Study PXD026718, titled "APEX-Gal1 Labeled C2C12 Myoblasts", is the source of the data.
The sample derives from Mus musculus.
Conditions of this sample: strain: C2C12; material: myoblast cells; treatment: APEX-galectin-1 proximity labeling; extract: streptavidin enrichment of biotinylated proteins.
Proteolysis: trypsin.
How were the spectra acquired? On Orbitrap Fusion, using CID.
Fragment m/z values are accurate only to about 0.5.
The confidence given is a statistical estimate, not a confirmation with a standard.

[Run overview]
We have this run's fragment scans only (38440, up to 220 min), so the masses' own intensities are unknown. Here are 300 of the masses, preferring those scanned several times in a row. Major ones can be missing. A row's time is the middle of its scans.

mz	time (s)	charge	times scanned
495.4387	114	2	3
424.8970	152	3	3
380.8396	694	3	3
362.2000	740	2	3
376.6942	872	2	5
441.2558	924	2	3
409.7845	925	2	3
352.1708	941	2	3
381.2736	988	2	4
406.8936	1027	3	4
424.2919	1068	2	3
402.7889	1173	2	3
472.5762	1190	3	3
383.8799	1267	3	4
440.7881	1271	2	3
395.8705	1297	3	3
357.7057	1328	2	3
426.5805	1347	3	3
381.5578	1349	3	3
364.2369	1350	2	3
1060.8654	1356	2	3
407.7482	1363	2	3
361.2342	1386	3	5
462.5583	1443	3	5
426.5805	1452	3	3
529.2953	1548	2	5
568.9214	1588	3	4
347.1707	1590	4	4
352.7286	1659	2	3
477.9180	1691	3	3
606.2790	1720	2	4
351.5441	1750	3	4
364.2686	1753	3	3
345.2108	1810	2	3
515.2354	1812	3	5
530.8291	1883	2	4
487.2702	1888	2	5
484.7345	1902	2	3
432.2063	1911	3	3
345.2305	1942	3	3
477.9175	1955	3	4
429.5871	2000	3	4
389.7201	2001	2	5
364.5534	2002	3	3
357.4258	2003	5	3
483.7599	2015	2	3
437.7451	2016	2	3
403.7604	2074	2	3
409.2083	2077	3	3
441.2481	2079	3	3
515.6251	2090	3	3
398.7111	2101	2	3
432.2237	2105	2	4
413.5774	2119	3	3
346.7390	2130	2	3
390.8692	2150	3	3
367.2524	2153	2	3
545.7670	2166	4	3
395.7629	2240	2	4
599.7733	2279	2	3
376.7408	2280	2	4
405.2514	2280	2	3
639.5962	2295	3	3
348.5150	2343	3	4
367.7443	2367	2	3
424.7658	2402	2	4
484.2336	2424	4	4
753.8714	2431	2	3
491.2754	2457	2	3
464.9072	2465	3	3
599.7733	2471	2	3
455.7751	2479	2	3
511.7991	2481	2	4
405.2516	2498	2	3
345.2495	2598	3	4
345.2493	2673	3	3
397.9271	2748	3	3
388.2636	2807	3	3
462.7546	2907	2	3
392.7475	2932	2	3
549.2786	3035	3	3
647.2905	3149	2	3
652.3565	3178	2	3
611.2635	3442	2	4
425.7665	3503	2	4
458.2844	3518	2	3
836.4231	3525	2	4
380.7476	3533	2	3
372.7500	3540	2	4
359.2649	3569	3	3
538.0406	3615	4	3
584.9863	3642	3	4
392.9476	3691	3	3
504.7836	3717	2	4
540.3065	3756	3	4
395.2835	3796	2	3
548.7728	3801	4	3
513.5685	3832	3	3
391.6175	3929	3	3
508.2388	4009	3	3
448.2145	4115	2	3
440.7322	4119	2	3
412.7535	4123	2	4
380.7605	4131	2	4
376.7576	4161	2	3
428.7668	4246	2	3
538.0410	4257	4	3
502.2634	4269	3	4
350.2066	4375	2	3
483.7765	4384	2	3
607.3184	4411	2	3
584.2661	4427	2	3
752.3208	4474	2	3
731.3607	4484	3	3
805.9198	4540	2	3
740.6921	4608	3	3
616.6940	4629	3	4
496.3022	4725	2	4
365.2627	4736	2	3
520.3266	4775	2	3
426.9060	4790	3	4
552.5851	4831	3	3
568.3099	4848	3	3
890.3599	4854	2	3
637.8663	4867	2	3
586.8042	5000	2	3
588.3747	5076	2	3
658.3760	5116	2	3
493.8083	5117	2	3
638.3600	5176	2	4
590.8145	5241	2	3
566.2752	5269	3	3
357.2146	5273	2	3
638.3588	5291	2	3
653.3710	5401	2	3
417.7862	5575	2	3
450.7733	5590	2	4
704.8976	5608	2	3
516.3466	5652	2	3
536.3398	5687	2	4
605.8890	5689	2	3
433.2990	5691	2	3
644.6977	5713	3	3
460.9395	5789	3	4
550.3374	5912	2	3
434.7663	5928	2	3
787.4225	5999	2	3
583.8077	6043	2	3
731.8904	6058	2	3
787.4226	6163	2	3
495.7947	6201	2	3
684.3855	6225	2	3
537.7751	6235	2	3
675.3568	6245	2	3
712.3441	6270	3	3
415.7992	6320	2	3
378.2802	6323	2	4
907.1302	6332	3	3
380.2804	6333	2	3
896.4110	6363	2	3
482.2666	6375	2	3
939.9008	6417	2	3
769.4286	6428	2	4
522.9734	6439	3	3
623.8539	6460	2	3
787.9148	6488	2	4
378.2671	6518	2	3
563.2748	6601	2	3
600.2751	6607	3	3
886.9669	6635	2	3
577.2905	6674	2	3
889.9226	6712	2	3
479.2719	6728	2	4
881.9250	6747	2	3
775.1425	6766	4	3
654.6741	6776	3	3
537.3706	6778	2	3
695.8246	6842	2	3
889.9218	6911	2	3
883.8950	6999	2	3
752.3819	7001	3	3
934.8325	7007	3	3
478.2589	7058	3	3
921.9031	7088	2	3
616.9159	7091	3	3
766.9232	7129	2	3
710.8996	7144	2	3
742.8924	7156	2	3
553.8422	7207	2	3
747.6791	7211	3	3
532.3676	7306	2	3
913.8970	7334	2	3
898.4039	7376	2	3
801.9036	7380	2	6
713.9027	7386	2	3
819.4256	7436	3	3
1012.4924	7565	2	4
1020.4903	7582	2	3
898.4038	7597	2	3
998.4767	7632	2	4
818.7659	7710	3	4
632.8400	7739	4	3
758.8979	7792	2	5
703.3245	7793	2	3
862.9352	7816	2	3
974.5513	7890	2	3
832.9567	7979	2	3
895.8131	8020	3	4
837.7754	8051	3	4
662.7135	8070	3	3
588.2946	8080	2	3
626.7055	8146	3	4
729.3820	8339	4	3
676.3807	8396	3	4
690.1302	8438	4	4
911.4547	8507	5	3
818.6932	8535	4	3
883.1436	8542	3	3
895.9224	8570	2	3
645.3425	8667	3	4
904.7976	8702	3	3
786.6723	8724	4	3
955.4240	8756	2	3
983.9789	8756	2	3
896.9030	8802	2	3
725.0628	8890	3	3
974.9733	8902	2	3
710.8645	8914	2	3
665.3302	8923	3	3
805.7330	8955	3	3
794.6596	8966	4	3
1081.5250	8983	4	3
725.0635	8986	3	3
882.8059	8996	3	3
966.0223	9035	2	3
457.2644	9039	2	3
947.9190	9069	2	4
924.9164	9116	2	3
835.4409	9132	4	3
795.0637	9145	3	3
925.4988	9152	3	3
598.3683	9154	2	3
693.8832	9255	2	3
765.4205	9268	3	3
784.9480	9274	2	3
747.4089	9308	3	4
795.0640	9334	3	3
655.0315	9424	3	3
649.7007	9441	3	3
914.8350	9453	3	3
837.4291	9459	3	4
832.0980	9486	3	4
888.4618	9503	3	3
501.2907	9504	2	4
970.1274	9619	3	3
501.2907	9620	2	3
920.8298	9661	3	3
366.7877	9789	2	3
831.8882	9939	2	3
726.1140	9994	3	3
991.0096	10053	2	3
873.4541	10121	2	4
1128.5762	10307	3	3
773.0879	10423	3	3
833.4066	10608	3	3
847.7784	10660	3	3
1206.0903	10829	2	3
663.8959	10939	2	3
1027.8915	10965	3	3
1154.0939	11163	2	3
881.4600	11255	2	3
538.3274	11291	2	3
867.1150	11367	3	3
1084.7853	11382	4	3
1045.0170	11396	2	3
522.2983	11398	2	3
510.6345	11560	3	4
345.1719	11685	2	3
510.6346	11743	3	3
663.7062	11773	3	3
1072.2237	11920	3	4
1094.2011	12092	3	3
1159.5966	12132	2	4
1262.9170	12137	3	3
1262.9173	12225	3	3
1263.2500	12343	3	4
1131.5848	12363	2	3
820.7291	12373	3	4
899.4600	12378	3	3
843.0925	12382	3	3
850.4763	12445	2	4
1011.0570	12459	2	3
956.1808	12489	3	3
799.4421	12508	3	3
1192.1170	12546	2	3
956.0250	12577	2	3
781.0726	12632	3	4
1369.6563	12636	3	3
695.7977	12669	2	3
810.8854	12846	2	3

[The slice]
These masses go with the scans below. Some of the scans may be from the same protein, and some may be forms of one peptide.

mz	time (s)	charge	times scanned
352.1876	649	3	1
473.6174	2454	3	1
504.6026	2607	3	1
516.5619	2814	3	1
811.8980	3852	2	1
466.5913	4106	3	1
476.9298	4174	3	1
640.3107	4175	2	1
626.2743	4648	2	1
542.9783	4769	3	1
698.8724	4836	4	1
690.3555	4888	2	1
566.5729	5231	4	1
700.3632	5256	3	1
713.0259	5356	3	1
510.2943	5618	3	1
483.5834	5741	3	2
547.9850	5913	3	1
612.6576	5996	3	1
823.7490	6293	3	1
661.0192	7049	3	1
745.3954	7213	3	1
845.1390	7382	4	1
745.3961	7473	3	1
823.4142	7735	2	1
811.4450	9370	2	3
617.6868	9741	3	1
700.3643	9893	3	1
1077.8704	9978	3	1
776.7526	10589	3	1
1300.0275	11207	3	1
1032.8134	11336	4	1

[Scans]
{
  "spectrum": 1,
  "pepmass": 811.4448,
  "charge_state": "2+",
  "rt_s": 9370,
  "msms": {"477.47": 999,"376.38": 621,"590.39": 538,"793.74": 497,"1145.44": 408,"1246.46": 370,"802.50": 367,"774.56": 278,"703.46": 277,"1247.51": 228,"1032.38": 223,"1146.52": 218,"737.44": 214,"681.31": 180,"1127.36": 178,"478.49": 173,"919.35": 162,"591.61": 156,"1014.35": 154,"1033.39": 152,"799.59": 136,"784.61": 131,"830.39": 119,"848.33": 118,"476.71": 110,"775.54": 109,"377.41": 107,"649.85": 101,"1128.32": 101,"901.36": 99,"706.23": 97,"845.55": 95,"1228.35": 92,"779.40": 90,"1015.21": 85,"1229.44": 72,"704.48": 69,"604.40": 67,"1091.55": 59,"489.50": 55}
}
Matched peaks: y_1 = 376.38 | y_1 iso1 = 377.41 | y_2 = 477.47 | y_2 iso1 = 478.49 | y_3 = 590.39 | y_4 = 703.46 | y_4 iso1 = 704.48 | y_5 = 774.56 | y_5 iso1 = 775.54 | precursor-H2O²⁺ = 802.50 | b_8-H2O = 830.39 | y_6 = 845.55 | b_8 = 848.33 | b_9-H2O = 901.36 | b_9 = 919.35 | b_10-H2O = 1014.35 | b_10-H2O iso1 = 1015.21 | b_10 = 1032.38 | b_10 iso1 = 1033.39 | y_8 = 1091.55 | b_11 = 1145.44 | b_11 iso1 = 1146.52 | b_12 = 1246.46 | b_12 iso1 = 1247.51
Best candidate: TWTAADMAALITK(tmt) [0.99]

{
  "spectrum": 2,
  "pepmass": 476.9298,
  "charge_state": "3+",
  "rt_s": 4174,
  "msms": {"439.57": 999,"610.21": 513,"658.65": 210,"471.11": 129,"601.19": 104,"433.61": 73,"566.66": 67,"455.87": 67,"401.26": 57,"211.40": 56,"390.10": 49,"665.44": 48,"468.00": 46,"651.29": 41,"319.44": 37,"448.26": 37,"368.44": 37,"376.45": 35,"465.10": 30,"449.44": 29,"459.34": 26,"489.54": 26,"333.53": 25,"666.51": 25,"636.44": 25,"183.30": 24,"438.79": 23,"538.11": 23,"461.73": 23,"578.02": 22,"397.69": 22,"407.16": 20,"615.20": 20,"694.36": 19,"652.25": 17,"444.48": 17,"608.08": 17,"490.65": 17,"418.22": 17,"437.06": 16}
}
Matched peaks: a_2 = 183.30 | b_2 = 211.40 | y_1 = 376.45 | y_10³⁺ = 439.57 | y_2 = 489.54 | y_7²⁺ = 538.11 | y_8²⁺ = 566.66 | y_9-H2O²⁺ = 601.19 | y_9²⁺ = 610.21 | y_3 = 636.44 | y_10²⁺ = 658.65 | b_7 = 694.36
Best candidate: LPSGSDHVM(ox)LK(tmt) [0.99]

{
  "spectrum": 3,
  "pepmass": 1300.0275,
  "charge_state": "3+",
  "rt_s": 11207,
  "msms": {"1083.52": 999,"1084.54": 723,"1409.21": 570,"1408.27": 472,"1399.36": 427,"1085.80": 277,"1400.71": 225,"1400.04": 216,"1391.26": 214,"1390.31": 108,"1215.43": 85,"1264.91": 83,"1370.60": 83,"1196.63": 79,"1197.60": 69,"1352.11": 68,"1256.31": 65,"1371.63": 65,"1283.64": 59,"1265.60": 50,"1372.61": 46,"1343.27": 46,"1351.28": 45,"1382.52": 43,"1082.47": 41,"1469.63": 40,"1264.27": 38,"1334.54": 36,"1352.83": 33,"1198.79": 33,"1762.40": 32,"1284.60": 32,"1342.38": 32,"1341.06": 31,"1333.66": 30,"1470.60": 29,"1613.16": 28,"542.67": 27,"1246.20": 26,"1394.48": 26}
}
Matched peaks: y_7 = 1083.52 | y_7 iso1 = 1084.54 | y_8 = 1196.63 | y_8 iso1 = 1197.60 | b_20²⁺ = 1215.43 | y_21²⁺ = 1264.27 | b_21²⁺ = 1264.91 | y_9-H2O = 1265.60 | y_9 = 1283.64 | y_9 iso1 = 1284.60 | y_10-H2O = 1352.83 | y_10 = 1370.60 | b_10 = 1371.63 | b_10 iso1 = 1372.61 | b_24-H2O²⁺ = 1399.36 | b_24-NH3²⁺ = 1400.04 | a_11 = 1400.71 | b_24²⁺ = 1408.27 | y_11 = 1469.63 | y_11 iso1 = 1470.60
Best candidate: NAPTPQEFK(tmt)EGEDAVIVC(cam)DVVSSLPPTIIWK(tmt) [0.60]

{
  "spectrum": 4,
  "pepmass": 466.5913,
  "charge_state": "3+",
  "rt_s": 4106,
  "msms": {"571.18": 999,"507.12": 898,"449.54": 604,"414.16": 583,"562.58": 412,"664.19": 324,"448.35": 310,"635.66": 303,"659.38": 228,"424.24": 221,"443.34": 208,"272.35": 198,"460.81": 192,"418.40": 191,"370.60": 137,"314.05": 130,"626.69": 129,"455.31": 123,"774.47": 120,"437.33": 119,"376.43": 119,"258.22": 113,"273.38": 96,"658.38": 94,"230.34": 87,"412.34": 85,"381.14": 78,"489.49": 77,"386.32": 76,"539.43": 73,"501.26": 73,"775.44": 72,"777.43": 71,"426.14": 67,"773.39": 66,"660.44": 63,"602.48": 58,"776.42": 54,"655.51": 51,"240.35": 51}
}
Matched peaks: a_3 = 230.34 | b_3-H2O = 240.35 | b_3 = 258.22 | y_3²⁺ = 314.05 | y_4²⁺ = 370.60 | y_1 = 376.43 | y_8³⁺ = 381.14 | b_4 = 386.32 | y_5²⁺ = 414.16 | y_9³⁺ = 424.24 | y_10³⁺ = 443.34 | y_6²⁺ = 449.54 | b_9²⁺ = 455.31 | precursor-H2O³⁺ = 460.81 | y_2 = 489.49 | b_5 = 501.26 | y_7²⁺ = 507.12 | y_8²⁺ = 571.18 | y_3 or y_9-H2O²⁺ = 626.69 | y_9²⁺ = 635.66 | b_7 = 659.38 | b_7 iso1 = 660.44 | y_10²⁺ = 664.19
Best candidate: AGEQDASIHLK(tmt) [0.99]

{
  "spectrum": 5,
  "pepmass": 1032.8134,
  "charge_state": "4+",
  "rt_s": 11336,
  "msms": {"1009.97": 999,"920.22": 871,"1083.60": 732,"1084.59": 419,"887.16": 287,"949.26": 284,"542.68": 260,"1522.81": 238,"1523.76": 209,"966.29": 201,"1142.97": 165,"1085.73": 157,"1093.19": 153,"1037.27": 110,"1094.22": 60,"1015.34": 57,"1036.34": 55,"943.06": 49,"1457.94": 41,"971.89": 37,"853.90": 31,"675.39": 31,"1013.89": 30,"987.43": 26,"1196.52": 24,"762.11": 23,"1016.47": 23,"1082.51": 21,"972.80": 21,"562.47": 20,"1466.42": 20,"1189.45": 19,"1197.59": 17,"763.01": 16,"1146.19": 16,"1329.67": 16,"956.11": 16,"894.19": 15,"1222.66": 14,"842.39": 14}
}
Matched peaks: y_7²⁺ = 542.68 | y_2 = 562.47 | y_3 = 675.39 | b_7-H2O = 949.26 | y_15²⁺ = 971.89 | b_15²⁺ = 1036.34 | y_7 = 1083.60 | y_7 iso1 = 1084.59 | b_16²⁺ = 1093.19 | b_17²⁺ = 1142.97 | y_8 = 1196.52 | y_8 iso1 = 1197.59 | b_24²⁺ = 1522.81
Best candidate: (tmt)-NAPTPQEFK(tmt)EGEDAVIVC(cam)DVVSSLPPTIIWK(tmt) selected as M+1 [0.90]

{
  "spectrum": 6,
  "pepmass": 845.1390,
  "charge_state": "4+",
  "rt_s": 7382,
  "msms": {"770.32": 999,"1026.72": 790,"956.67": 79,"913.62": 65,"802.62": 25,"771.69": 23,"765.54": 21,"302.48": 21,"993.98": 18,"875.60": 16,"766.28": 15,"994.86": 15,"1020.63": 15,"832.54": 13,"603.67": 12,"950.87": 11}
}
Matched peaks: nothing assigned
Best candidate: DGEPIENEEEDDEK(tmt)HIFSDDSSELTIR [0.60]

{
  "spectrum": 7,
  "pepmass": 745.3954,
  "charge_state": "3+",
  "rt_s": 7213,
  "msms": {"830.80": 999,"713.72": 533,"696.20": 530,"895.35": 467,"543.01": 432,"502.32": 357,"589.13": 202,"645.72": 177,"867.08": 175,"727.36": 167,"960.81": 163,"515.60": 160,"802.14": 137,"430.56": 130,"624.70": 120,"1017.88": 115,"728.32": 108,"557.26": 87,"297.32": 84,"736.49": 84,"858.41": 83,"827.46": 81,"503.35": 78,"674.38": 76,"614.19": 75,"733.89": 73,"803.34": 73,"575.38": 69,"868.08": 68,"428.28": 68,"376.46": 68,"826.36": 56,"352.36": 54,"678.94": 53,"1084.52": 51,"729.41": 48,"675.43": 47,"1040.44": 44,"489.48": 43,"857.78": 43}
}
Matched peaks: b_4-H2O = 428.28 | y_5²⁺ or y_9³⁺ = 430.56 | y_4 = 502.32 | y_4 iso1 = 503.35 | y_7²⁺ = 515.60 | b_5-H2O = 557.26 | b_5 = 575.38 | y_8²⁺ = 589.13 | b_6-H2O = 614.19 | y_9²⁺ = 645.72 | y_16³⁺ = 678.94 | y_10²⁺ = 696.20 | b_7-H2O = 727.36 | y_11-H2O²⁺ = 736.49 | y_12²⁺ = 802.14 | b_8-H2O = 826.36 | b_8-NH3 = 827.46 | y_13²⁺ = 830.80 | b_14-NH3²⁺ or b_14-H2O²⁺ = 858.41 | b_14²⁺ = 867.08 | y_14²⁺ = 895.35 | y_15²⁺ = 960.81 | y_16²⁺ = 1017.88 | b_10-H2O = 1040.44
Best candidate: EANMEGIVTIM(ox)GLK(tmt)PETR [0.99]

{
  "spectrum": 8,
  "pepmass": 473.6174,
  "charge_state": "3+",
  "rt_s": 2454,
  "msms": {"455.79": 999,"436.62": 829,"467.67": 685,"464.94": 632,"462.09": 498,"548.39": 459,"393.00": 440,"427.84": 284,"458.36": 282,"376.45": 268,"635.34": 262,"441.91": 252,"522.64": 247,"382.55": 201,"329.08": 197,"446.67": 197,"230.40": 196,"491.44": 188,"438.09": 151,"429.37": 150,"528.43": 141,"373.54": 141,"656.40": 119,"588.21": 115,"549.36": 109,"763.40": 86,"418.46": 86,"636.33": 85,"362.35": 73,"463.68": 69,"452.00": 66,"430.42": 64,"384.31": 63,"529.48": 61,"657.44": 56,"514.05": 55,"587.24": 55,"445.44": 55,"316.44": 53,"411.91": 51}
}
Matched peaks: b_4²⁺ = 329.08 | y_1 = 376.45 | y_5²⁺ = 382.55 | b_5²⁺ = 393.00 | b_2 = 429.37 | b_6²⁺ = 436.62 | y_6²⁺ = 446.67 | b_7-H2O²⁺ = 455.79 | b_7²⁺ = 464.94 | precursor-H2O³⁺ = 467.67 | y_2 = 491.44 | b_8²⁺ or y_8-H2O²⁺ = 522.64 | b_3 = 528.43 | b_3 iso1 = 529.48 | y_3 = 548.39 | y_3 iso1 = 549.36 | y_4 = 635.34 | y_4 iso1 = 636.33 | b_4 = 656.40 | b_4 iso1 = 657.44 | y_5 = 763.40
Best candidate: K(tmt)AVQQSGDK(tmt) [0.80] / (tmt)-KAVQQSGDK(tmt) [0.10]
The doubt is over which residue is modified.

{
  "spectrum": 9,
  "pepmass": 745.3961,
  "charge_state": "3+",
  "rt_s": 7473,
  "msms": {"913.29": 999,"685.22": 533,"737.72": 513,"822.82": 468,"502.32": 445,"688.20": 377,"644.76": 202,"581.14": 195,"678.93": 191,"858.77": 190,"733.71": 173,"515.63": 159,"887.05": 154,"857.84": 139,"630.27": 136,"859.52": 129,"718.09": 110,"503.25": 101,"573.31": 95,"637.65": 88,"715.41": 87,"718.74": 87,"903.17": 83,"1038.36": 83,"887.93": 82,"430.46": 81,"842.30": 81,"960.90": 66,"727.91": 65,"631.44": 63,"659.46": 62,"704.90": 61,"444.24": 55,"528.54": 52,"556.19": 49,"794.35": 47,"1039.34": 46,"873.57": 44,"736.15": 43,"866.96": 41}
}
Same precursor as scan 7, but 4 min later. A modification may sit on another residue here, which would move the fragments between the two sites. Recurring here: scan 7's b_14²⁺, y_4, y_7²⁺ and y_15²⁺.
Matched peaks: y_5²⁺ = 430.46 | b_4-H2O = 444.24 | y_4 = 502.32 | y_4 iso1 = 503.25 | y_7²⁺ = 515.63 | b_5-H2O = 573.31 | y_8²⁺ = 581.14 | b_6-H2O = 630.27 | b_6-H2O iso1 = 631.44 | y_9²⁺ = 637.65 | y_16³⁺ or y_10-H2O²⁺ = 678.93 | y_10²⁺ or b_13²⁺ = 688.20 | y_11²⁺ = 737.72 | y_12²⁺ = 794.35 | y_13²⁺ = 822.82 | b_14²⁺ = 866.96 | y_14²⁺ = 887.05 | y_15²⁺ = 960.90
Best candidate: EANM(ox)EGIVTIMGLK(tmt)PETR [0.99]

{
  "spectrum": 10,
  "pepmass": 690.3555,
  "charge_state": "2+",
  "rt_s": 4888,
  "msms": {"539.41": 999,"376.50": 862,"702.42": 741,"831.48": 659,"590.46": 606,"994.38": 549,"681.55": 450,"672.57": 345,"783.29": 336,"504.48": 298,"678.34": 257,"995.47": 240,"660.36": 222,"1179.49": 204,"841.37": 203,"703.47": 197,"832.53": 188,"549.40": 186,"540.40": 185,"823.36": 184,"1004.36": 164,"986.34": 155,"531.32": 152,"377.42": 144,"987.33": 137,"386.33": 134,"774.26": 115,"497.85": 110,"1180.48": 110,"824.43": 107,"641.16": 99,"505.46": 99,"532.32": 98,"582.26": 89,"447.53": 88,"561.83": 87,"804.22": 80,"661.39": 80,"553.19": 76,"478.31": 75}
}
Matched peaks: y_1 = 376.50 | y_1 iso1 = 377.42 | b_4 = 386.33 | y_5²⁺ = 497.85 | b_5-H2O = 531.32 | y_2 = 539.41 | y_2 iso1 = 540.40 | b_5 = 549.40 | y_6²⁺ = 561.83 | y_7²⁺ = 590.46 | b_6-H2O = 660.36 | b_6-H2O iso1 = 661.39 | b_6 = 678.34 | precursor-H2O²⁺ = 681.55 | y_3 = 702.42 | y_3 iso1 = 703.47 | b_7-H2O = 823.36 | b_7-H2O iso1 = 824.43 | y_4 = 831.48 | y_4 iso1 = 832.53 | b_7 = 841.37 | b_8-H2O = 986.34 | y_5 = 994.38 | y_5 iso1 = 995.47 | b_8 = 1004.36 | y_7 = 1179.49 | y_7 iso1 = 1180.48
Best candidate: TVGQYEYYK(tmt) [0.99]

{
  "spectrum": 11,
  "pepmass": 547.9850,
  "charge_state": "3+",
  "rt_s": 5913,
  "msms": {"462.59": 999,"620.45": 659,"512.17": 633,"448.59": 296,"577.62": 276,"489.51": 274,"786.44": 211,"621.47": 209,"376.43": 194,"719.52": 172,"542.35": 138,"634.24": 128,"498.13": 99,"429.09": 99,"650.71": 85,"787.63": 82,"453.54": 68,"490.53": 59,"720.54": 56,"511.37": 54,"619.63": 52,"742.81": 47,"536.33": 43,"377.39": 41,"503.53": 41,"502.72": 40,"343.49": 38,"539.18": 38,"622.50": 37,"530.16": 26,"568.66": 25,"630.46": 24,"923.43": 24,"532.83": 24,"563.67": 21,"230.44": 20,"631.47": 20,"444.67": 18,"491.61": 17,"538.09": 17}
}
Matched peaks: y_1 = 376.43 | y_1 iso1 = 377.39 | y_5²⁺ = 429.09 | b_7²⁺ = 462.59 | y_2 = 489.51 | y_2 iso1 = 490.53 | b_8²⁺ = 512.17 | precursor-H2O³⁺ = 542.35 | b_9²⁺ = 577.62 | y_3 = 620.45 | y_3 iso1 = 621.47 | b_10²⁺ = 634.24 | y_10²⁺ = 650.71 | y_4 = 719.52 | y_4 iso1 = 720.54 | b_6 = 786.44 | b_6 iso1 = 787.63 | b_7 = 923.43
Best candidate: (tmt)-LPSGSDHVMLK(tmt) [0.99]

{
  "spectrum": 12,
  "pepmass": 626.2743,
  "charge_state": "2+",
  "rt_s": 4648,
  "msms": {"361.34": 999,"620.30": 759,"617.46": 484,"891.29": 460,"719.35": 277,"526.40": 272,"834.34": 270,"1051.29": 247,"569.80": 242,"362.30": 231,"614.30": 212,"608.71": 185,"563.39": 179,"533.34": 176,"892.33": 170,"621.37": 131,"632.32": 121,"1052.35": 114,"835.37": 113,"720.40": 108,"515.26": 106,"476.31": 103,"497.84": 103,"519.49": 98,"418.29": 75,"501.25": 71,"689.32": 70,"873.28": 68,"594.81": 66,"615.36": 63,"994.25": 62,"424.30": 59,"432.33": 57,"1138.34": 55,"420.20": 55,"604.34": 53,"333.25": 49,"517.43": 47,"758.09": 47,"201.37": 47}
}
Matched peaks: b_2 = 201.37 | y_2 = 361.34 | y_2 iso1 = 362.30 | b_4 = 418.29 | y_3 = 476.31 | y_8²⁺ = 497.84 | b_5-H2O = 515.26 | y_9-H2O²⁺ = 517.43 | y_9²⁺ = 526.40 | b_5 = 533.34 | y_4 = 563.39 | y_10²⁺ = 569.80 | a_6 = 604.34 | b_6-H2O = 614.30 | b_6-H2O iso1 = 615.36 | precursor-H2O²⁺ = 617.46 | y_5 = 620.30 | y_5 iso1 = 621.37 | b_6 = 632.32 | b_7 = 689.32 | y_6 = 719.35 | y_6 iso1 = 720.40 | y_7 = 834.34 | y_7 iso1 = 835.37 | b_9-H2O = 873.28 | b_9 = 891.29 | b_9 iso1 = 892.33 | y_8 = 994.25 | y_9 = 1051.29 | y_9 iso1 = 1052.35 | y_10 = 1138.34
Best candidate: LSGC(cam)DVGSDWR [0.99]

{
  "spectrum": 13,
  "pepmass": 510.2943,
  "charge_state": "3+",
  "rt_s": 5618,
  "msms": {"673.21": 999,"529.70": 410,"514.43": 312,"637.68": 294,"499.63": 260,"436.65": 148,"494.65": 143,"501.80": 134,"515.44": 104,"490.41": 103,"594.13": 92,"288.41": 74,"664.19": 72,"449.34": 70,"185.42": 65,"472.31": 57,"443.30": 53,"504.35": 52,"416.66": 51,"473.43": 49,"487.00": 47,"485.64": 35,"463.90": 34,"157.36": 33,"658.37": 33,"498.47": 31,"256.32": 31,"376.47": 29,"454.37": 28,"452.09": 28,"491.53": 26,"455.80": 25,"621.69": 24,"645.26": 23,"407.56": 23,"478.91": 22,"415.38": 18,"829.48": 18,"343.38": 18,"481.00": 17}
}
Matched peaks: b_2 = 185.42 | b_3 = 256.32 | y_2 = 288.41 | b_4 = 343.38 | y_5²⁺ = 436.65 | b_5-H2O = 454.37 | b_5 = 472.31 | b_7-H2O²⁺ = 499.63 | y_4 = 514.43 | y_4 iso1 = 515.44 | y_6²⁺ = 529.70 | y_7²⁺ = 594.13 | b_9²⁺ = 621.69 | y_8²⁺ = 637.68 | b_6 = 658.37 | y_9²⁺ = 673.21
Best candidate: ALASEWK(tmt)PEIR [0.99]

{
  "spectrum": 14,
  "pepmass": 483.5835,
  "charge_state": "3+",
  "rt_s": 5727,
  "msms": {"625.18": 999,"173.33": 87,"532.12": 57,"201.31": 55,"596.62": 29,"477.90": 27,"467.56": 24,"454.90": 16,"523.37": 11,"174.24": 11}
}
Matched peaks: a_2 = 173.33 | b_2 = 201.31 | y_5²⁺ = 467.56 | precursor-H2O³⁺ = 477.90 | y_2 = 523.37 | y_6²⁺ = 532.12 | y_7²⁺ = 596.62 | y_8²⁺ = 625.18
Best candidate: SLGEESWHFK(tmt) [0.99]

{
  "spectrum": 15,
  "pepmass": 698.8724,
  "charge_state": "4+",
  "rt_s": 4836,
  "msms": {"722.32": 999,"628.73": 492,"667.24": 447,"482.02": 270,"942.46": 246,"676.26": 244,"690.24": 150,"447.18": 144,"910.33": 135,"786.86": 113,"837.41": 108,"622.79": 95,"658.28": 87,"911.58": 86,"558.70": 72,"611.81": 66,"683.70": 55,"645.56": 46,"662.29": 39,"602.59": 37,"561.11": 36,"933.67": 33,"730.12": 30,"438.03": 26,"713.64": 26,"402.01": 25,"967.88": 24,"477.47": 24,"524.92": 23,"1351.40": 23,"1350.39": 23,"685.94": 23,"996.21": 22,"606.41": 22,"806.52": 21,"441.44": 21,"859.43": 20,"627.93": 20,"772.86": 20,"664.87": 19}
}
Matched peaks: y_5²⁺ = 402.01 | b_4-H2O = 447.18 | y_2 = 477.47 | y_10³⁺ = 524.92 | y_3 = 606.41 | y_13-H2O³⁺ or y_13-NH3³⁺ = 622.79 | y_13³⁺ = 628.73 | y_14³⁺ = 662.29 | b_12-H2O²⁺ or b_12-NH3²⁺ = 667.24 | b_12²⁺ = 676.26 | b_6-H2O = 690.24 | y_9²⁺ = 722.32 | y_10²⁺ = 786.86 | y_11²⁺ = 837.41 | y_6 = 859.43 | b_8 = 910.33 | y_13²⁺ = 942.46 | b_16²⁺ = 996.21
Best candidate: HTEPNETTPLTEPEK(tmt)GPVETK(tmt) [0.99]

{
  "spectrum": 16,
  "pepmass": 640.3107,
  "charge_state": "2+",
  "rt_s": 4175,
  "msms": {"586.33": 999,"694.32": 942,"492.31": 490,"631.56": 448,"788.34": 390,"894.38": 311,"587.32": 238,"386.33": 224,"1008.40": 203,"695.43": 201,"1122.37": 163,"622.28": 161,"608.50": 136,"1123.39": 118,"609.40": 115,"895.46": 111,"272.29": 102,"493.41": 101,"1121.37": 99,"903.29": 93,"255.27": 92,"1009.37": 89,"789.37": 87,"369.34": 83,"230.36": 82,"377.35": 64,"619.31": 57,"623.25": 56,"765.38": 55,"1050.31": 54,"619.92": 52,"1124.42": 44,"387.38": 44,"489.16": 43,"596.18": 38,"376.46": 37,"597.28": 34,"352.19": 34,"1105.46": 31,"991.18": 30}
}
Matched peaks: y_2 = 272.29 | b_1 = 377.35 | y_3 = 386.33 | y_3 iso1 = 387.38 | b_2 = 492.31 | b_2 iso1 = 493.41 | y_5 = 586.33 | y_5 iso1 = 587.32 | precursor-H2O²⁺ = 631.56 | b_4 = 694.32 | b_4 iso1 = 695.43 | b_5 = 765.38 | y_7 = 788.34 | y_7 iso1 = 789.37 | b_6 = 894.38 | b_6 iso1 = 895.46 | y_8 = 903.29 | b_7 = 1008.40 | b_7 iso1 = 1009.37 | b_8 = 1105.46
Best candidate: (tmt)-FDSDAENPR [0.99]

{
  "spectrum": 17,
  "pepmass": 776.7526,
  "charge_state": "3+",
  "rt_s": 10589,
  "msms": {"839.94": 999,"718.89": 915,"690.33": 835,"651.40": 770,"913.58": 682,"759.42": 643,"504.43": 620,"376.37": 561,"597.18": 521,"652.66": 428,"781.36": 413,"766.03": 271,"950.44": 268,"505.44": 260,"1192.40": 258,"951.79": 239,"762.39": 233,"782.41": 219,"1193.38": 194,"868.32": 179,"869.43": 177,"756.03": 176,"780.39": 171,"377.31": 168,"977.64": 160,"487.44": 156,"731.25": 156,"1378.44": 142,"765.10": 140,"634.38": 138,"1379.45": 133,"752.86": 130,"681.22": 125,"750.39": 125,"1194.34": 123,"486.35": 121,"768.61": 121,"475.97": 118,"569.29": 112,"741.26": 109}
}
Matched peaks: y_1 = 376.37 | y_6²⁺ = 475.97 | y_2-H2O = 486.35 | y_2 = 504.43 | y_2 iso1 = 505.44 | y_7²⁺ = 569.29 | b_8²⁺ = 597.18 | b_3 or y_3-NH3 = 634.38 | y_3 = 651.40 | b_9²⁺ = 690.33 | y_10²⁺ = 731.25 | y_4-H2O = 762.39 | y_4 = 780.39 | b_4 = 781.36 | b_4 iso1 = 782.41 | b_5 = 868.32 | y_6 = 950.44 | b_8 = 1192.40 | b_8 iso1 = 1193.38
Best candidate: (tmt)-FQEFSPNLWGLEFQK(tmt) [0.99]

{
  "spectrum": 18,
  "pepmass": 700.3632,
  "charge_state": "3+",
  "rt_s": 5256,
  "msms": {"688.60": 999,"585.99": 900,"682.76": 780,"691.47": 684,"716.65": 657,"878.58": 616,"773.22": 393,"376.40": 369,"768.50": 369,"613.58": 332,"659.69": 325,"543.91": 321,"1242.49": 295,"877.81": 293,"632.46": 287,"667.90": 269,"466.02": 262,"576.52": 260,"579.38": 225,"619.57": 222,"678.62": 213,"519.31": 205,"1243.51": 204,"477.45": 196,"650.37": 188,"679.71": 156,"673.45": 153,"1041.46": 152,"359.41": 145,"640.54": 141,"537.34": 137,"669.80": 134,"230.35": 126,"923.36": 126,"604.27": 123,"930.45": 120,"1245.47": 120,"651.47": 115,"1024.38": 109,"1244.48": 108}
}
Matched peaks: y_1 = 376.40 | y_6²⁺ = 466.02 | b_5-H2O = 537.34 | y_7²⁺ = 543.91 | b_10-H2O²⁺ = 576.52 | y_8²⁺ = 579.38 | y_14³⁺ = 619.57 | b_6-H2O or y_9-H2O²⁺ = 650.37 | y_9²⁺ = 659.69 | b_12²⁺ = 691.47 | y_10²⁺ = 716.65 | y_11²⁺ = 773.22 | y_13²⁺ = 877.81 | y_6 = 930.45
Best candidate: ENTPLLNC(cam)ARPDQDVK(tmt) [0.99]

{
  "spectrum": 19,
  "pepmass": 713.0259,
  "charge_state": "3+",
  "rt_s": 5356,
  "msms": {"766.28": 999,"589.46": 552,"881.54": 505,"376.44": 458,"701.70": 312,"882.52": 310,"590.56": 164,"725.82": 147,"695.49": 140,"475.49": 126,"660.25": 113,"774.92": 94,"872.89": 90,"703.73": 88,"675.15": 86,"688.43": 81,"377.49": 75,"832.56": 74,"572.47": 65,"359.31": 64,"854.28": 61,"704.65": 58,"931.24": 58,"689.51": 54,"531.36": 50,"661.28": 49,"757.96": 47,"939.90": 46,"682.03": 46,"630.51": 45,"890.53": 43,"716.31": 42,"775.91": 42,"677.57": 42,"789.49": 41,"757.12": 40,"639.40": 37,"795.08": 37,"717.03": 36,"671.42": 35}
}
Matched peaks: y_1 = 376.44 | y_1 iso1 = 377.49 | y_2 = 475.49 | y_3-NH3 = 572.47 | y_3 = 589.46 | y_3 iso1 = 590.56 | b_12²⁺ = 639.40 | b_6 = 660.25 | b_6 iso1 = 661.28 | b_13²⁺ = 675.15 | y_11²⁺ = 682.03 | y_4 = 688.43 | b_15-H2O²⁺ = 766.28 | b_15²⁺ = 774.92 | y_5 = 789.49 | b_8 = 832.56 | b_17-H2O²⁺ or b_17-NH3²⁺ = 872.89 | b_17²⁺ = 881.54
Best candidate: C(cam)VVTAEDGTQSEATVNVK(tmt) [0.99]

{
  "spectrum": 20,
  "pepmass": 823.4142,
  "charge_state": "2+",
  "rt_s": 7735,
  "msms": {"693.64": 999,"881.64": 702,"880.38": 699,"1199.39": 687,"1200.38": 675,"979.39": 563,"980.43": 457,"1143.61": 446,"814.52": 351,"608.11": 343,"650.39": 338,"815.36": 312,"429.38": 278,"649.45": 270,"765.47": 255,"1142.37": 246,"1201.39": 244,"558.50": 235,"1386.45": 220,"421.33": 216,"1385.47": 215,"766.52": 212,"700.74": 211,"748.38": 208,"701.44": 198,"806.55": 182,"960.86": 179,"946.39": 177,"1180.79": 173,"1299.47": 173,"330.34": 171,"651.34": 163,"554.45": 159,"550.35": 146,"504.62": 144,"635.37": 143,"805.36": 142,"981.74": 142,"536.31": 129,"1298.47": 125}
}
Matched peaks: b_3-H2O = 330.34 | y_3 = 421.33 | b_4-H2O = 429.38 | y_4 = 550.35 | b_6-H2O = 649.45 | y_12²⁺ = 693.64 | b_7-H2O or y_6-NH3 = 748.38 | y_6 = 765.47 | precursor-H2O²⁺ = 814.52 | y_7 = 880.38 | b_8 = 881.64 | y_8 = 979.39 | y_9 = 1142.37 | y_10 = 1199.39 | y_11 = 1298.47 | y_12 = 1385.47 | y_12 iso1 = 1386.45
Best candidate: FISVGYVDNTEFVR [0.99]

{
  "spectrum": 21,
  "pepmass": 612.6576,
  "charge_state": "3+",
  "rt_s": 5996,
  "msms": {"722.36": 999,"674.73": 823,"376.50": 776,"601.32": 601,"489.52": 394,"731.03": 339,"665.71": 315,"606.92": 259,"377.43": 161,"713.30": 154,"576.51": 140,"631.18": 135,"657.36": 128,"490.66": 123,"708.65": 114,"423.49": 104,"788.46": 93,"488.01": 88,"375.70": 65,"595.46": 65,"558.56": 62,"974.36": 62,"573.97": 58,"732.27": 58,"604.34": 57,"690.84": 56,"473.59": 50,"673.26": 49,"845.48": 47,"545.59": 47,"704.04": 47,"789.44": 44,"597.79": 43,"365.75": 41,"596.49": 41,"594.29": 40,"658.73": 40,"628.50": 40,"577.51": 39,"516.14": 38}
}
Matched peaks: y_1 = 376.50 | y_1 iso1 = 377.43 | b_6²⁺ = 423.49 | b_7²⁺ = 488.01 | y_2 = 489.52 | y_2 iso1 = 490.66 | b_8²⁺ = 545.59 | b_9²⁺ = 573.97 | y_3 = 576.51 | y_3 iso1 = 577.51 | precursor-H2O³⁺ = 606.92 | b_10²⁺ = 631.18 | b_4 = 657.36 | b_11-H2O²⁺ = 665.71 | b_11²⁺ = 674.73 | b_12²⁺ = 731.03 | b_5 = 788.46 | b_5 iso1 = 789.44 | b_6 = 845.48
Best candidate: (tmt)-LEGQMGEDGNSIK(tmt) [0.99]

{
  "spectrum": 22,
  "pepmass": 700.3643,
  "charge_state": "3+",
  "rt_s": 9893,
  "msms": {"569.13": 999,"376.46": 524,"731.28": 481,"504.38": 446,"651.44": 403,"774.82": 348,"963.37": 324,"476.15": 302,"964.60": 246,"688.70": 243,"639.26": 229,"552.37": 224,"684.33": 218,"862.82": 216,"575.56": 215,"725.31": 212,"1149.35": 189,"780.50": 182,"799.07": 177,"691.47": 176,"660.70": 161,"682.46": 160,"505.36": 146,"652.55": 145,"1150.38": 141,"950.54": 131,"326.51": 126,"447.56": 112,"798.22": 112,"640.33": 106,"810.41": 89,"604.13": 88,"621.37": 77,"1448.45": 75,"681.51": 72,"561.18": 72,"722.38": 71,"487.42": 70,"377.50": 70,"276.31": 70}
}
Relative to scan 17, this peptide measures about 229.16 Da lighter. Shared peaks include scan 17's y_1, y_2, y_3, y_4, y_6, y_6²⁺, y_7²⁺ and y_10²⁺. Moved by the same mass, divided by the ion's charge: scan 17's b_4 to 552.37, b_5 to 639.26, b_8 to 963.37, b_9²⁺ to 575.56.
Matched peaks: b_2 = 276.31 | y_3²⁺ = 326.51 | y_1 = 376.46 | y_1 iso1 = 377.50 | y_5²⁺ = 447.56 | y_6²⁺ = 476.15 | y_2-NH3 = 487.42 | y_2 = 504.38 | y_2 iso1 = 505.36 | b_4 = 552.37 | y_7²⁺ = 569.13 | b_9²⁺ = 575.56 | b_10²⁺ = 604.13 | b_5-H2O = 621.37 | b_5 = 639.26 | b_5 iso1 = 640.33 | y_3 = 651.44 | y_3 iso1 = 652.55 | b_11²⁺ = 660.70 | y_9²⁺ = 682.46 | b_12²⁺ = 725.31 | y_10²⁺ = 731.28 | y_11²⁺ = 774.82 | y_4 = 780.50 | b_13²⁺ = 798.22 | b_14²⁺ = 862.82 | y_6 = 950.54 | b_8 = 963.37 | b_9 = 1149.35 | b_9 iso1 = 1150.38 | b_12 = 1448.45
Best candidate: FQEFSPNLWGLEFQK(tmt) [0.99]

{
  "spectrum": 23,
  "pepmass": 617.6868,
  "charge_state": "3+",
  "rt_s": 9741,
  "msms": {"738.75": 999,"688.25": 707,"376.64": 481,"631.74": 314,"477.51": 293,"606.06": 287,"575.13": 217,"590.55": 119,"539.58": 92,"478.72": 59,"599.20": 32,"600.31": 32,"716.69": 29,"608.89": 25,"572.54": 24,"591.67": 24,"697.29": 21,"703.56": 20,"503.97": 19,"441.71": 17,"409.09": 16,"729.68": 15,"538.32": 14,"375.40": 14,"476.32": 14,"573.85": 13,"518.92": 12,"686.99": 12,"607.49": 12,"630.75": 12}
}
Compared with scan 1, the neutral mass is about 229.16 Da heavier. The peaks in common include that scan's y_1, y_2 and y_3.
Matched peaks: y_1 = 376.64 | y_2 = 477.51 | b_8²⁺ = 539.58 | y_3-H2O = 572.54 | b_9²⁺ = 575.13 | y_3 = 590.55 | y_3 iso1 = 591.67 | b_10²⁺ = 631.74 | b_11²⁺ = 688.25 | b_12²⁺ = 738.75
Best candidate: (tmt)-TWTAADMAALITK(tmt) [0.90]

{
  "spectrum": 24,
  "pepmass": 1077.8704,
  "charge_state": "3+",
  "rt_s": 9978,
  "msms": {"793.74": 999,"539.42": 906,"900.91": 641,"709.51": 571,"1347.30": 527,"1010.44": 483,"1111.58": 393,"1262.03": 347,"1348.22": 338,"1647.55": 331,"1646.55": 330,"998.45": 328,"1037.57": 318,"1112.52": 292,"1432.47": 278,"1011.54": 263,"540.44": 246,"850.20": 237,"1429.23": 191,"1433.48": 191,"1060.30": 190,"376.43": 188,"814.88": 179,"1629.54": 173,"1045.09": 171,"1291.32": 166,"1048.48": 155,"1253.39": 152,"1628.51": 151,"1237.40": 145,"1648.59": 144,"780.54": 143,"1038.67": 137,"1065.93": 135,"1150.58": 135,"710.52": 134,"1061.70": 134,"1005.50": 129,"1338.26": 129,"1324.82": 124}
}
Matched peaks: y_1 = 376.43 | y_2 = 539.42 | y_2 iso1 = 540.44 | y_4 = 709.51 | y_4 iso1 = 710.52 | y_5 = 780.54 | y_12²⁺ = 793.74 | b_15-H2O²⁺ = 814.88 | y_13²⁺ = 850.20 | y_14²⁺ = 900.91 | b_18²⁺ = 998.45 | y_7 = 1010.44 | y_7 iso1 = 1011.54 | b_20²⁺ = 1111.58 | b_23-H2O²⁺ = 1253.39 | b_23²⁺ = 1262.03 | b_25-H2O²⁺ = 1338.26 | b_25²⁺ = 1347.30 | b_13 = 1432.47 | b_13 iso1 = 1433.48
Best candidate: ISVVWNDDDSSTLTIYNANIDDAGIYK(tmt) [0.90]

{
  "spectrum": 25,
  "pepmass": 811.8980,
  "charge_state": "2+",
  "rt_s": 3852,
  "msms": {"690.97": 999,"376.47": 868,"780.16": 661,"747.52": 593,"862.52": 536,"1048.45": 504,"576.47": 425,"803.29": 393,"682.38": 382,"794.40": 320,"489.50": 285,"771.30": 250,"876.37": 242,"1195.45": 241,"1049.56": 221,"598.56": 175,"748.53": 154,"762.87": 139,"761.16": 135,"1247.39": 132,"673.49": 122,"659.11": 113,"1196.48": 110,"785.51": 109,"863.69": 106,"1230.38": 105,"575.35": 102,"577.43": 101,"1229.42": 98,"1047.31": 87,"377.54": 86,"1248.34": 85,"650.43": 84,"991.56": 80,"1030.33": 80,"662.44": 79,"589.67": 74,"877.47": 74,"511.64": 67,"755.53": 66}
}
Compared with scan 21, the neutral mass is about 213.17 Da lighter. Recurring here: that scan's y_1, y_2 and y_3. Shifted by that mass: scan 21's b_5 to 575.35.
Matched peaks: y_1 = 376.47 | y_1 iso1 = 377.54 | y_2 = 489.50 | b_5 = 575.35 | y_3 = 576.47 | y_3 iso1 = 577.43 | y_9²⁺ = 598.56 | y_10²⁺ = 662.44 | y_4-NH3 = 673.49 | y_11²⁺ = 690.97 | y_5 = 747.52 | y_5 iso1 = 748.53 | y_12²⁺ = 755.53 | b_7 = 761.16 | precursor-H2O²⁺ = 803.29 | y_6 = 862.52 | y_6 iso1 = 863.69 | b_8 = 876.37 | b_8 iso1 = 877.47 | y_7 = 991.56 | b_10-NH3 = 1030.33 | b_10 = 1047.31 | y_8 = 1048.45 | y_8 iso1 = 1049.56 | y_9 = 1195.45 | y_9 iso1 = 1196.48 | b_12-H2O = 1229.42 | b_12-NH3 = 1230.38 | b_12 = 1247.39 | b_12 iso1 = 1248.34
Best candidate: LEGQM(ox)GEDGNSIK(tmt) [0.99]

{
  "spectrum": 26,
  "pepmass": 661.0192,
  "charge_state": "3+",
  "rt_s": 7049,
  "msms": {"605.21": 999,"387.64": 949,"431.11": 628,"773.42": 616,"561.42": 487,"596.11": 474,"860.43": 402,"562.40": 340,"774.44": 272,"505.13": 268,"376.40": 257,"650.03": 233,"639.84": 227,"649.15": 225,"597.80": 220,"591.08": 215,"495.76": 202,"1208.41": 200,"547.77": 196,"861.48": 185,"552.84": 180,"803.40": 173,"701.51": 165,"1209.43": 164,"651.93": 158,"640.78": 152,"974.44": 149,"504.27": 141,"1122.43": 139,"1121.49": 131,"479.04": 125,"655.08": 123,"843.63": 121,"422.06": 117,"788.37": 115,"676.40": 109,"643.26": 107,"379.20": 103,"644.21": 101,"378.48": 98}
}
Matched peaks: y_1 = 376.40 | y_5²⁺ = 387.64 | y_6²⁺ = 431.11 | y_7²⁺ = 504.27 | y_2 = 505.13 | b_7²⁺ = 561.42 | y_8²⁺ = 597.80 | b_8²⁺ = 605.21 | precursor-H2O³⁺ = 655.08 | y_4 = 676.40 | b_4 or b_10-H2O²⁺ = 701.51 | y_5 = 773.42 | y_5 iso1 = 774.44 | b_5 = 788.37 | b_12²⁺ = 803.40 | y_6 = 860.43 | y_6 iso1 = 861.48 | b_6 = 974.44 | b_7 = 1121.49 | b_8 = 1208.41 | b_8 iso1 = 1209.43
Best candidate: DK(tmt)DISWFSPNGEK(tmt) [0.99]

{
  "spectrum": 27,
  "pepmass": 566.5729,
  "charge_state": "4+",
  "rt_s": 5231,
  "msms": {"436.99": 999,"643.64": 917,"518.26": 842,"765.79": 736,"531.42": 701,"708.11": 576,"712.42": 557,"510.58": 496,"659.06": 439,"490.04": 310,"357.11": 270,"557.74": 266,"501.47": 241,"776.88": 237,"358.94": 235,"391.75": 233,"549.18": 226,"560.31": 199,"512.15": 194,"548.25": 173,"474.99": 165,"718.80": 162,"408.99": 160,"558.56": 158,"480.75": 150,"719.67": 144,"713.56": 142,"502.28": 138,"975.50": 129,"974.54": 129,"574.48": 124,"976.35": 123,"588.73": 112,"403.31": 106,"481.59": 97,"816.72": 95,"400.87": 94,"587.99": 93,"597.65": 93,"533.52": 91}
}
Matched peaks: y_3 = 403.31 | b_7²⁺ = 490.04 | y_11³⁺ = 510.58 | b_10³⁺ = 518.26 | b_8²⁺ = 533.52 | y_9²⁺ = 643.64 | y_13³⁺ = 659.06 | y_10²⁺ = 708.11 | y_6 = 712.42 | y_6 iso1 = 713.56 | y_11²⁺ = 765.79 | b_10²⁺ = 776.88
Best candidate: AAFSK(tmt)DESK(tmt)EPIVEVR [0.99]

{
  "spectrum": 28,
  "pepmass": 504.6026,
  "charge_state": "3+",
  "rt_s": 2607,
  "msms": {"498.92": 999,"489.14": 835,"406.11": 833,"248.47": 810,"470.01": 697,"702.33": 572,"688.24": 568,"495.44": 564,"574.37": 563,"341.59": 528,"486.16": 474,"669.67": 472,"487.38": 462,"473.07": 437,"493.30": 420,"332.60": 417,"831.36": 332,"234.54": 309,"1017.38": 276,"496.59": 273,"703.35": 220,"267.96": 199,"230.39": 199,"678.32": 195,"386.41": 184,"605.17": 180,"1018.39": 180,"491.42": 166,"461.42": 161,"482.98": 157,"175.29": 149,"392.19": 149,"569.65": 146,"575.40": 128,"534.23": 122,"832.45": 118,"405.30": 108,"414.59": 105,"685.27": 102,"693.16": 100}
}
Matched peaks: y_1 = 175.29 | b_2²⁺ = 248.47 | b_3²⁺ = 341.59 | b_4²⁺ = 406.11 | b_5²⁺ = 470.01 | b_2 = 495.44 | precursor-H2O³⁺ = 498.92 | b_7²⁺ = 534.23 | b_8²⁺ = 569.65 | y_6 = 574.37 | y_6 iso1 = 575.40 | b_9²⁺ = 605.17 | b_10²⁺ = 669.67 | y_7-NH3 = 685.27 | y_10²⁺ = 688.24 | y_7 = 702.33 | y_7 iso1 = 703.35 | y_8 = 831.36 | y_8 iso1 = 832.45 | y_9 = 1017.38 | y_9 iso1 = 1018.39
Best candidate: HK(tmt)WEQAGAAER [0.99]

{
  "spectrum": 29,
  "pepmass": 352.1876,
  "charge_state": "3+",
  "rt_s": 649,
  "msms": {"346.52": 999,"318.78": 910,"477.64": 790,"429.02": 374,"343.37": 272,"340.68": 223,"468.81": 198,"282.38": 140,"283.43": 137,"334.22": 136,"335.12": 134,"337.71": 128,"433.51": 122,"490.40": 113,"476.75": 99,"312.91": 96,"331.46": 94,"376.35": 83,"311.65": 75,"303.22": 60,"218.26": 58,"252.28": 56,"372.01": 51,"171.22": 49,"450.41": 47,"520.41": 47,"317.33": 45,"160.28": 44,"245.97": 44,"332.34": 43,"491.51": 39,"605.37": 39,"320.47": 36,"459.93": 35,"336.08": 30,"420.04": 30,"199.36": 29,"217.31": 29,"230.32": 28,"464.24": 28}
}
Matched peaks: a_2 = 171.22 | b_2 = 199.36 | y_7³⁺ = 318.78 | b_7-H2O²⁺ = 331.46 | precursor-H2O³⁺ = 346.52 | y_5²⁺ = 372.01 | y_1 = 376.35 | y_6²⁺ = 429.02 | y_2 = 433.51 | b_4 = 450.41 | y_7²⁺ = 477.64 | y_3 = 490.40 | y_3 iso1 = 491.51 | y_4 = 605.37
Best candidate: TPNHDGGK(tmt) [0.99]

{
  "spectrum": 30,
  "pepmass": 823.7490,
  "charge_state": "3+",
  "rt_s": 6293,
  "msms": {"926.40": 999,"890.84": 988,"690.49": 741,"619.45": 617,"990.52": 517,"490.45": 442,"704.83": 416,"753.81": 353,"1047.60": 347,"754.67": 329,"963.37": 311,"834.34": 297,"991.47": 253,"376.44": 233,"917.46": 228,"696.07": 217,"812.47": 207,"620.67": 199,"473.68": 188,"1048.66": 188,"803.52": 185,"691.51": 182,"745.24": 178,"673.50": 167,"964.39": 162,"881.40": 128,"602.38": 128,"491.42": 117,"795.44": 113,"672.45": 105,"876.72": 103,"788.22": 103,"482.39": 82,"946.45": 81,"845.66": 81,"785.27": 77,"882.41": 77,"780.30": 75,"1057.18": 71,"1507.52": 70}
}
Matched peaks: y_1 = 376.44 | y_6²⁺ = 482.39 | y_2 = 490.45 | y_2 iso1 = 491.42 | y_3-NH3 = 602.38 | y_3 = 619.45 | y_4-H2O = 672.45 | y_4-NH3 = 673.50 | y_4 = 690.49 | y_4 iso1 = 691.51 | b_10²⁺ = 704.83 | b_11²⁺ = 753.81 | y_5 = 803.52 | b_12²⁺ = 834.34 | b_13-H2O²⁺ = 881.40 | b_13²⁺ = 890.84 | b_14²⁺ = 926.40 | b_15²⁺ = 990.52 | b_16²⁺ = 1047.60
Best candidate: NVDK(tmt)NDEAEYVC(cam)IAENK(tmt) [0.90]

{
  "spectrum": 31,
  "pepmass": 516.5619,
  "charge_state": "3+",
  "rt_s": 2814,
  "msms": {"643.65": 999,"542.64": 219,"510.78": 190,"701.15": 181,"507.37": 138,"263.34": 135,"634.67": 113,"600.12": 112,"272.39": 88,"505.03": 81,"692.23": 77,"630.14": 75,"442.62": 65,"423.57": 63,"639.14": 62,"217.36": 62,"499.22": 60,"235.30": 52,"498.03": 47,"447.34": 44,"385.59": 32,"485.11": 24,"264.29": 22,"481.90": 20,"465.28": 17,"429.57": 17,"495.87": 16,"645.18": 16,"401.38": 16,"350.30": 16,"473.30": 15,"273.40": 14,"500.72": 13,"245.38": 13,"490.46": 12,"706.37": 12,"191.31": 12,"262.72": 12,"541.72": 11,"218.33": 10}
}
Matched peaks: a_2 = 235.30 | b_2 = 263.34 | y_2 = 272.39 | y_6²⁺ = 385.59 | y_7²⁺ = 442.62 | b_4-H2O = 447.34 | y_8-H2O²⁺ = 498.03 | precursor-H2O³⁺ = 510.78 | y_9²⁺ = 542.64 | y_10²⁺ = 600.12 | b_11-H2O²⁺ = 630.14 | y_11-H2O²⁺ = 634.67 | b_11²⁺ = 639.14 | y_11²⁺ = 643.65 | y_12²⁺ = 701.15
Best candidate: FDSDAENPRDEPR [0.99]

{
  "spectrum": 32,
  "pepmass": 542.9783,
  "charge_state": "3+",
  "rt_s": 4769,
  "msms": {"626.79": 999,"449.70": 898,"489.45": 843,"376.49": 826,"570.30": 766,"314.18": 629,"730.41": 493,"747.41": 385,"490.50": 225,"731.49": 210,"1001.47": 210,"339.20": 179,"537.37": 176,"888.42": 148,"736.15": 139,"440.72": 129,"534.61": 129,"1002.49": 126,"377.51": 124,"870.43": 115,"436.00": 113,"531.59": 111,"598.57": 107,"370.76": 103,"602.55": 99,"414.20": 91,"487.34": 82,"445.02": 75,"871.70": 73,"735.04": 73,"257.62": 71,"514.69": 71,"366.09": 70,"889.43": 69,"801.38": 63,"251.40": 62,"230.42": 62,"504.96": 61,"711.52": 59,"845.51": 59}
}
Relative to scan 4, this peptide measures about 229.16 Da heavier. The peaks in common include that scan's y_1, y_2, y_3²⁺, y_5²⁺ and y_6²⁺. Shifted by that mass: scan 4's b_3 to 487.34, b_5 to 730.41, b_7 to 888.42.
Matched peaks: y_3²⁺ = 314.18 | b_5²⁺ = 366.09 | y_1 = 376.49 | y_1 iso1 = 377.51 | y_5²⁺ = 414.20 | b_7-H2O²⁺ = 436.00 | b_7²⁺ = 445.02 | y_6²⁺ = 449.70 | b_3 = 487.34 | y_2 = 489.45 | y_2 iso1 = 490.50 | precursor-H2O³⁺ = 537.37 | b_5 = 730.41 | b_5 iso1 = 731.49 | b_6 = 801.38 | b_7-H2O = 870.43 | b_7 = 888.42 | b_7 iso1 = 889.43 | b_8 = 1001.47 | b_8 iso1 = 1002.49
Best candidate: (tmt)-AGEQDASIHLK(tmt) [0.99]

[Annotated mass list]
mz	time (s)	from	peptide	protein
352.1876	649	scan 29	TPNHDGGK(tmt)	Ncam1
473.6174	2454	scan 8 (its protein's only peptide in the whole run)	K(tmt)AVQQSGDK(tmt) (site uncertain)	UPF0729 protein C18orf32 homolog (Q91WE4) (rests on one peptide)
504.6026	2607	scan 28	HK(tmt)WEQAGAAER	H2-D1 (or a close relative)
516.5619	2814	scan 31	FDSDAENPRDEPR	H2-D1
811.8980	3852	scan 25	LEGQM(ox)GEDGNSIK(tmt)	Ncam1
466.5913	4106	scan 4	AGEQDASIHLK(tmt)	Ncam1
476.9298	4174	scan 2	LPSGSDHVM(ox)LK(tmt)	Ncam1
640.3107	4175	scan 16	(tmt)-FDSDAENPR	H2-D1 (or a close relative)
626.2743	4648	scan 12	LSGC(cam)DVGSDWR	H2-D1
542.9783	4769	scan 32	(tmt)-AGEQDASIHLK(tmt)	Ncam1
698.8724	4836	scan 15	HTEPNETTPLTEPEK(tmt)GPVETK(tmt)	a variant or close relative of Ncam1
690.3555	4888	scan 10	TVGQYEYYK(tmt)	Efnb2
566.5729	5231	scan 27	AAFSK(tmt)DESK(tmt)EPIVEVR	Ncam1
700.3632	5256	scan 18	ENTPLLNC(cam)ARPDQDVK(tmt)	Efnb2
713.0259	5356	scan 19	C(cam)VVTAEDGTQSEATVNVK(tmt)	Ncam1
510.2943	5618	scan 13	ALASEWK(tmt)PEIR	Ncam1
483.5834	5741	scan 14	SLGEESWHFK(tmt)	Ncam1
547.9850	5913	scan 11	(tmt)-LPSGSDHVMLK(tmt)	Ncam1
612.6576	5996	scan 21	(tmt)-LEGQMGEDGNSIK(tmt)	Ncam1
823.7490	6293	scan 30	NVDK(tmt)NDEAEYVC(cam)IAENK(tmt)	Ncam1
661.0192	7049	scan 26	DK(tmt)DISWFSPNGEK(tmt)	Ncam1
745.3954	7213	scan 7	EANMEGIVTIM(ox)GLK(tmt)PETR	Ncam1
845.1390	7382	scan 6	DGEPIENEEEDDEK(tmt)HIFSDDSSELTIR (uncertain)	Ncam1, if the peptide is right
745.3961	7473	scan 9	EANM(ox)EGIVTIMGLK(tmt)PETR	Ncam1
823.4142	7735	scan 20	FISVGYVDNTEFVR	H2-D1
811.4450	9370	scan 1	TWTAADMAALITK(tmt)	H2-D1 (or a close relative)
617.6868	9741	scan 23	(tmt)-TWTAADMAALITK(tmt)	H2-D1 (or a close relative)
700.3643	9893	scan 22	FQEFSPNLWGLEFQK(tmt)	Efnb2
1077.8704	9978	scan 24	ISVVWNDDDSSTLTIYNANIDDAGIYK(tmt)	Ncam1
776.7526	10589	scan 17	(tmt)-FQEFSPNLWGLEFQK(tmt)	Efnb2
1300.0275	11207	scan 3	NAPTPQEFK(tmt)EGEDAVIVC(cam)DVVSSLPPTIIWK(tmt) (uncertain)	Ncam1, if the peptide is right
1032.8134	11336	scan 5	(tmt)-NAPTPQEFK(tmt)EGEDAVIVC(cam)DVVSSLPPTIIWK(tmt) selected as M+1	Ncam1

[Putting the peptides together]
- Scans 1, 12, 16, 20, 23, 28 and 31: 6 peptides of H-2 class I histocompatibility antigen, D-K alpha chain (H2-D1, P14426). These scans cover residues 46-72, 122-132 and 156-179 of its 362 residues. 3 of the peptides could also come from a close relative.
- Scans 2, 4, 5, 7, 9, 11, 13, 14, 15, 19, 21, 24, 25, 26, 27, 29, 30 and 32: 14 peptides of Neural cell adhesion molecule 1 (Ncam1, P13595) or of its close relatives. Scans 3 and 6 may belong here too.
- Scans 10, 17, 18 and 22: 3 peptides of Ephrin-B2 (Efnb2, P52800). These scans cover residues 72-80, 97-112 and 117-131 of its 336 residues.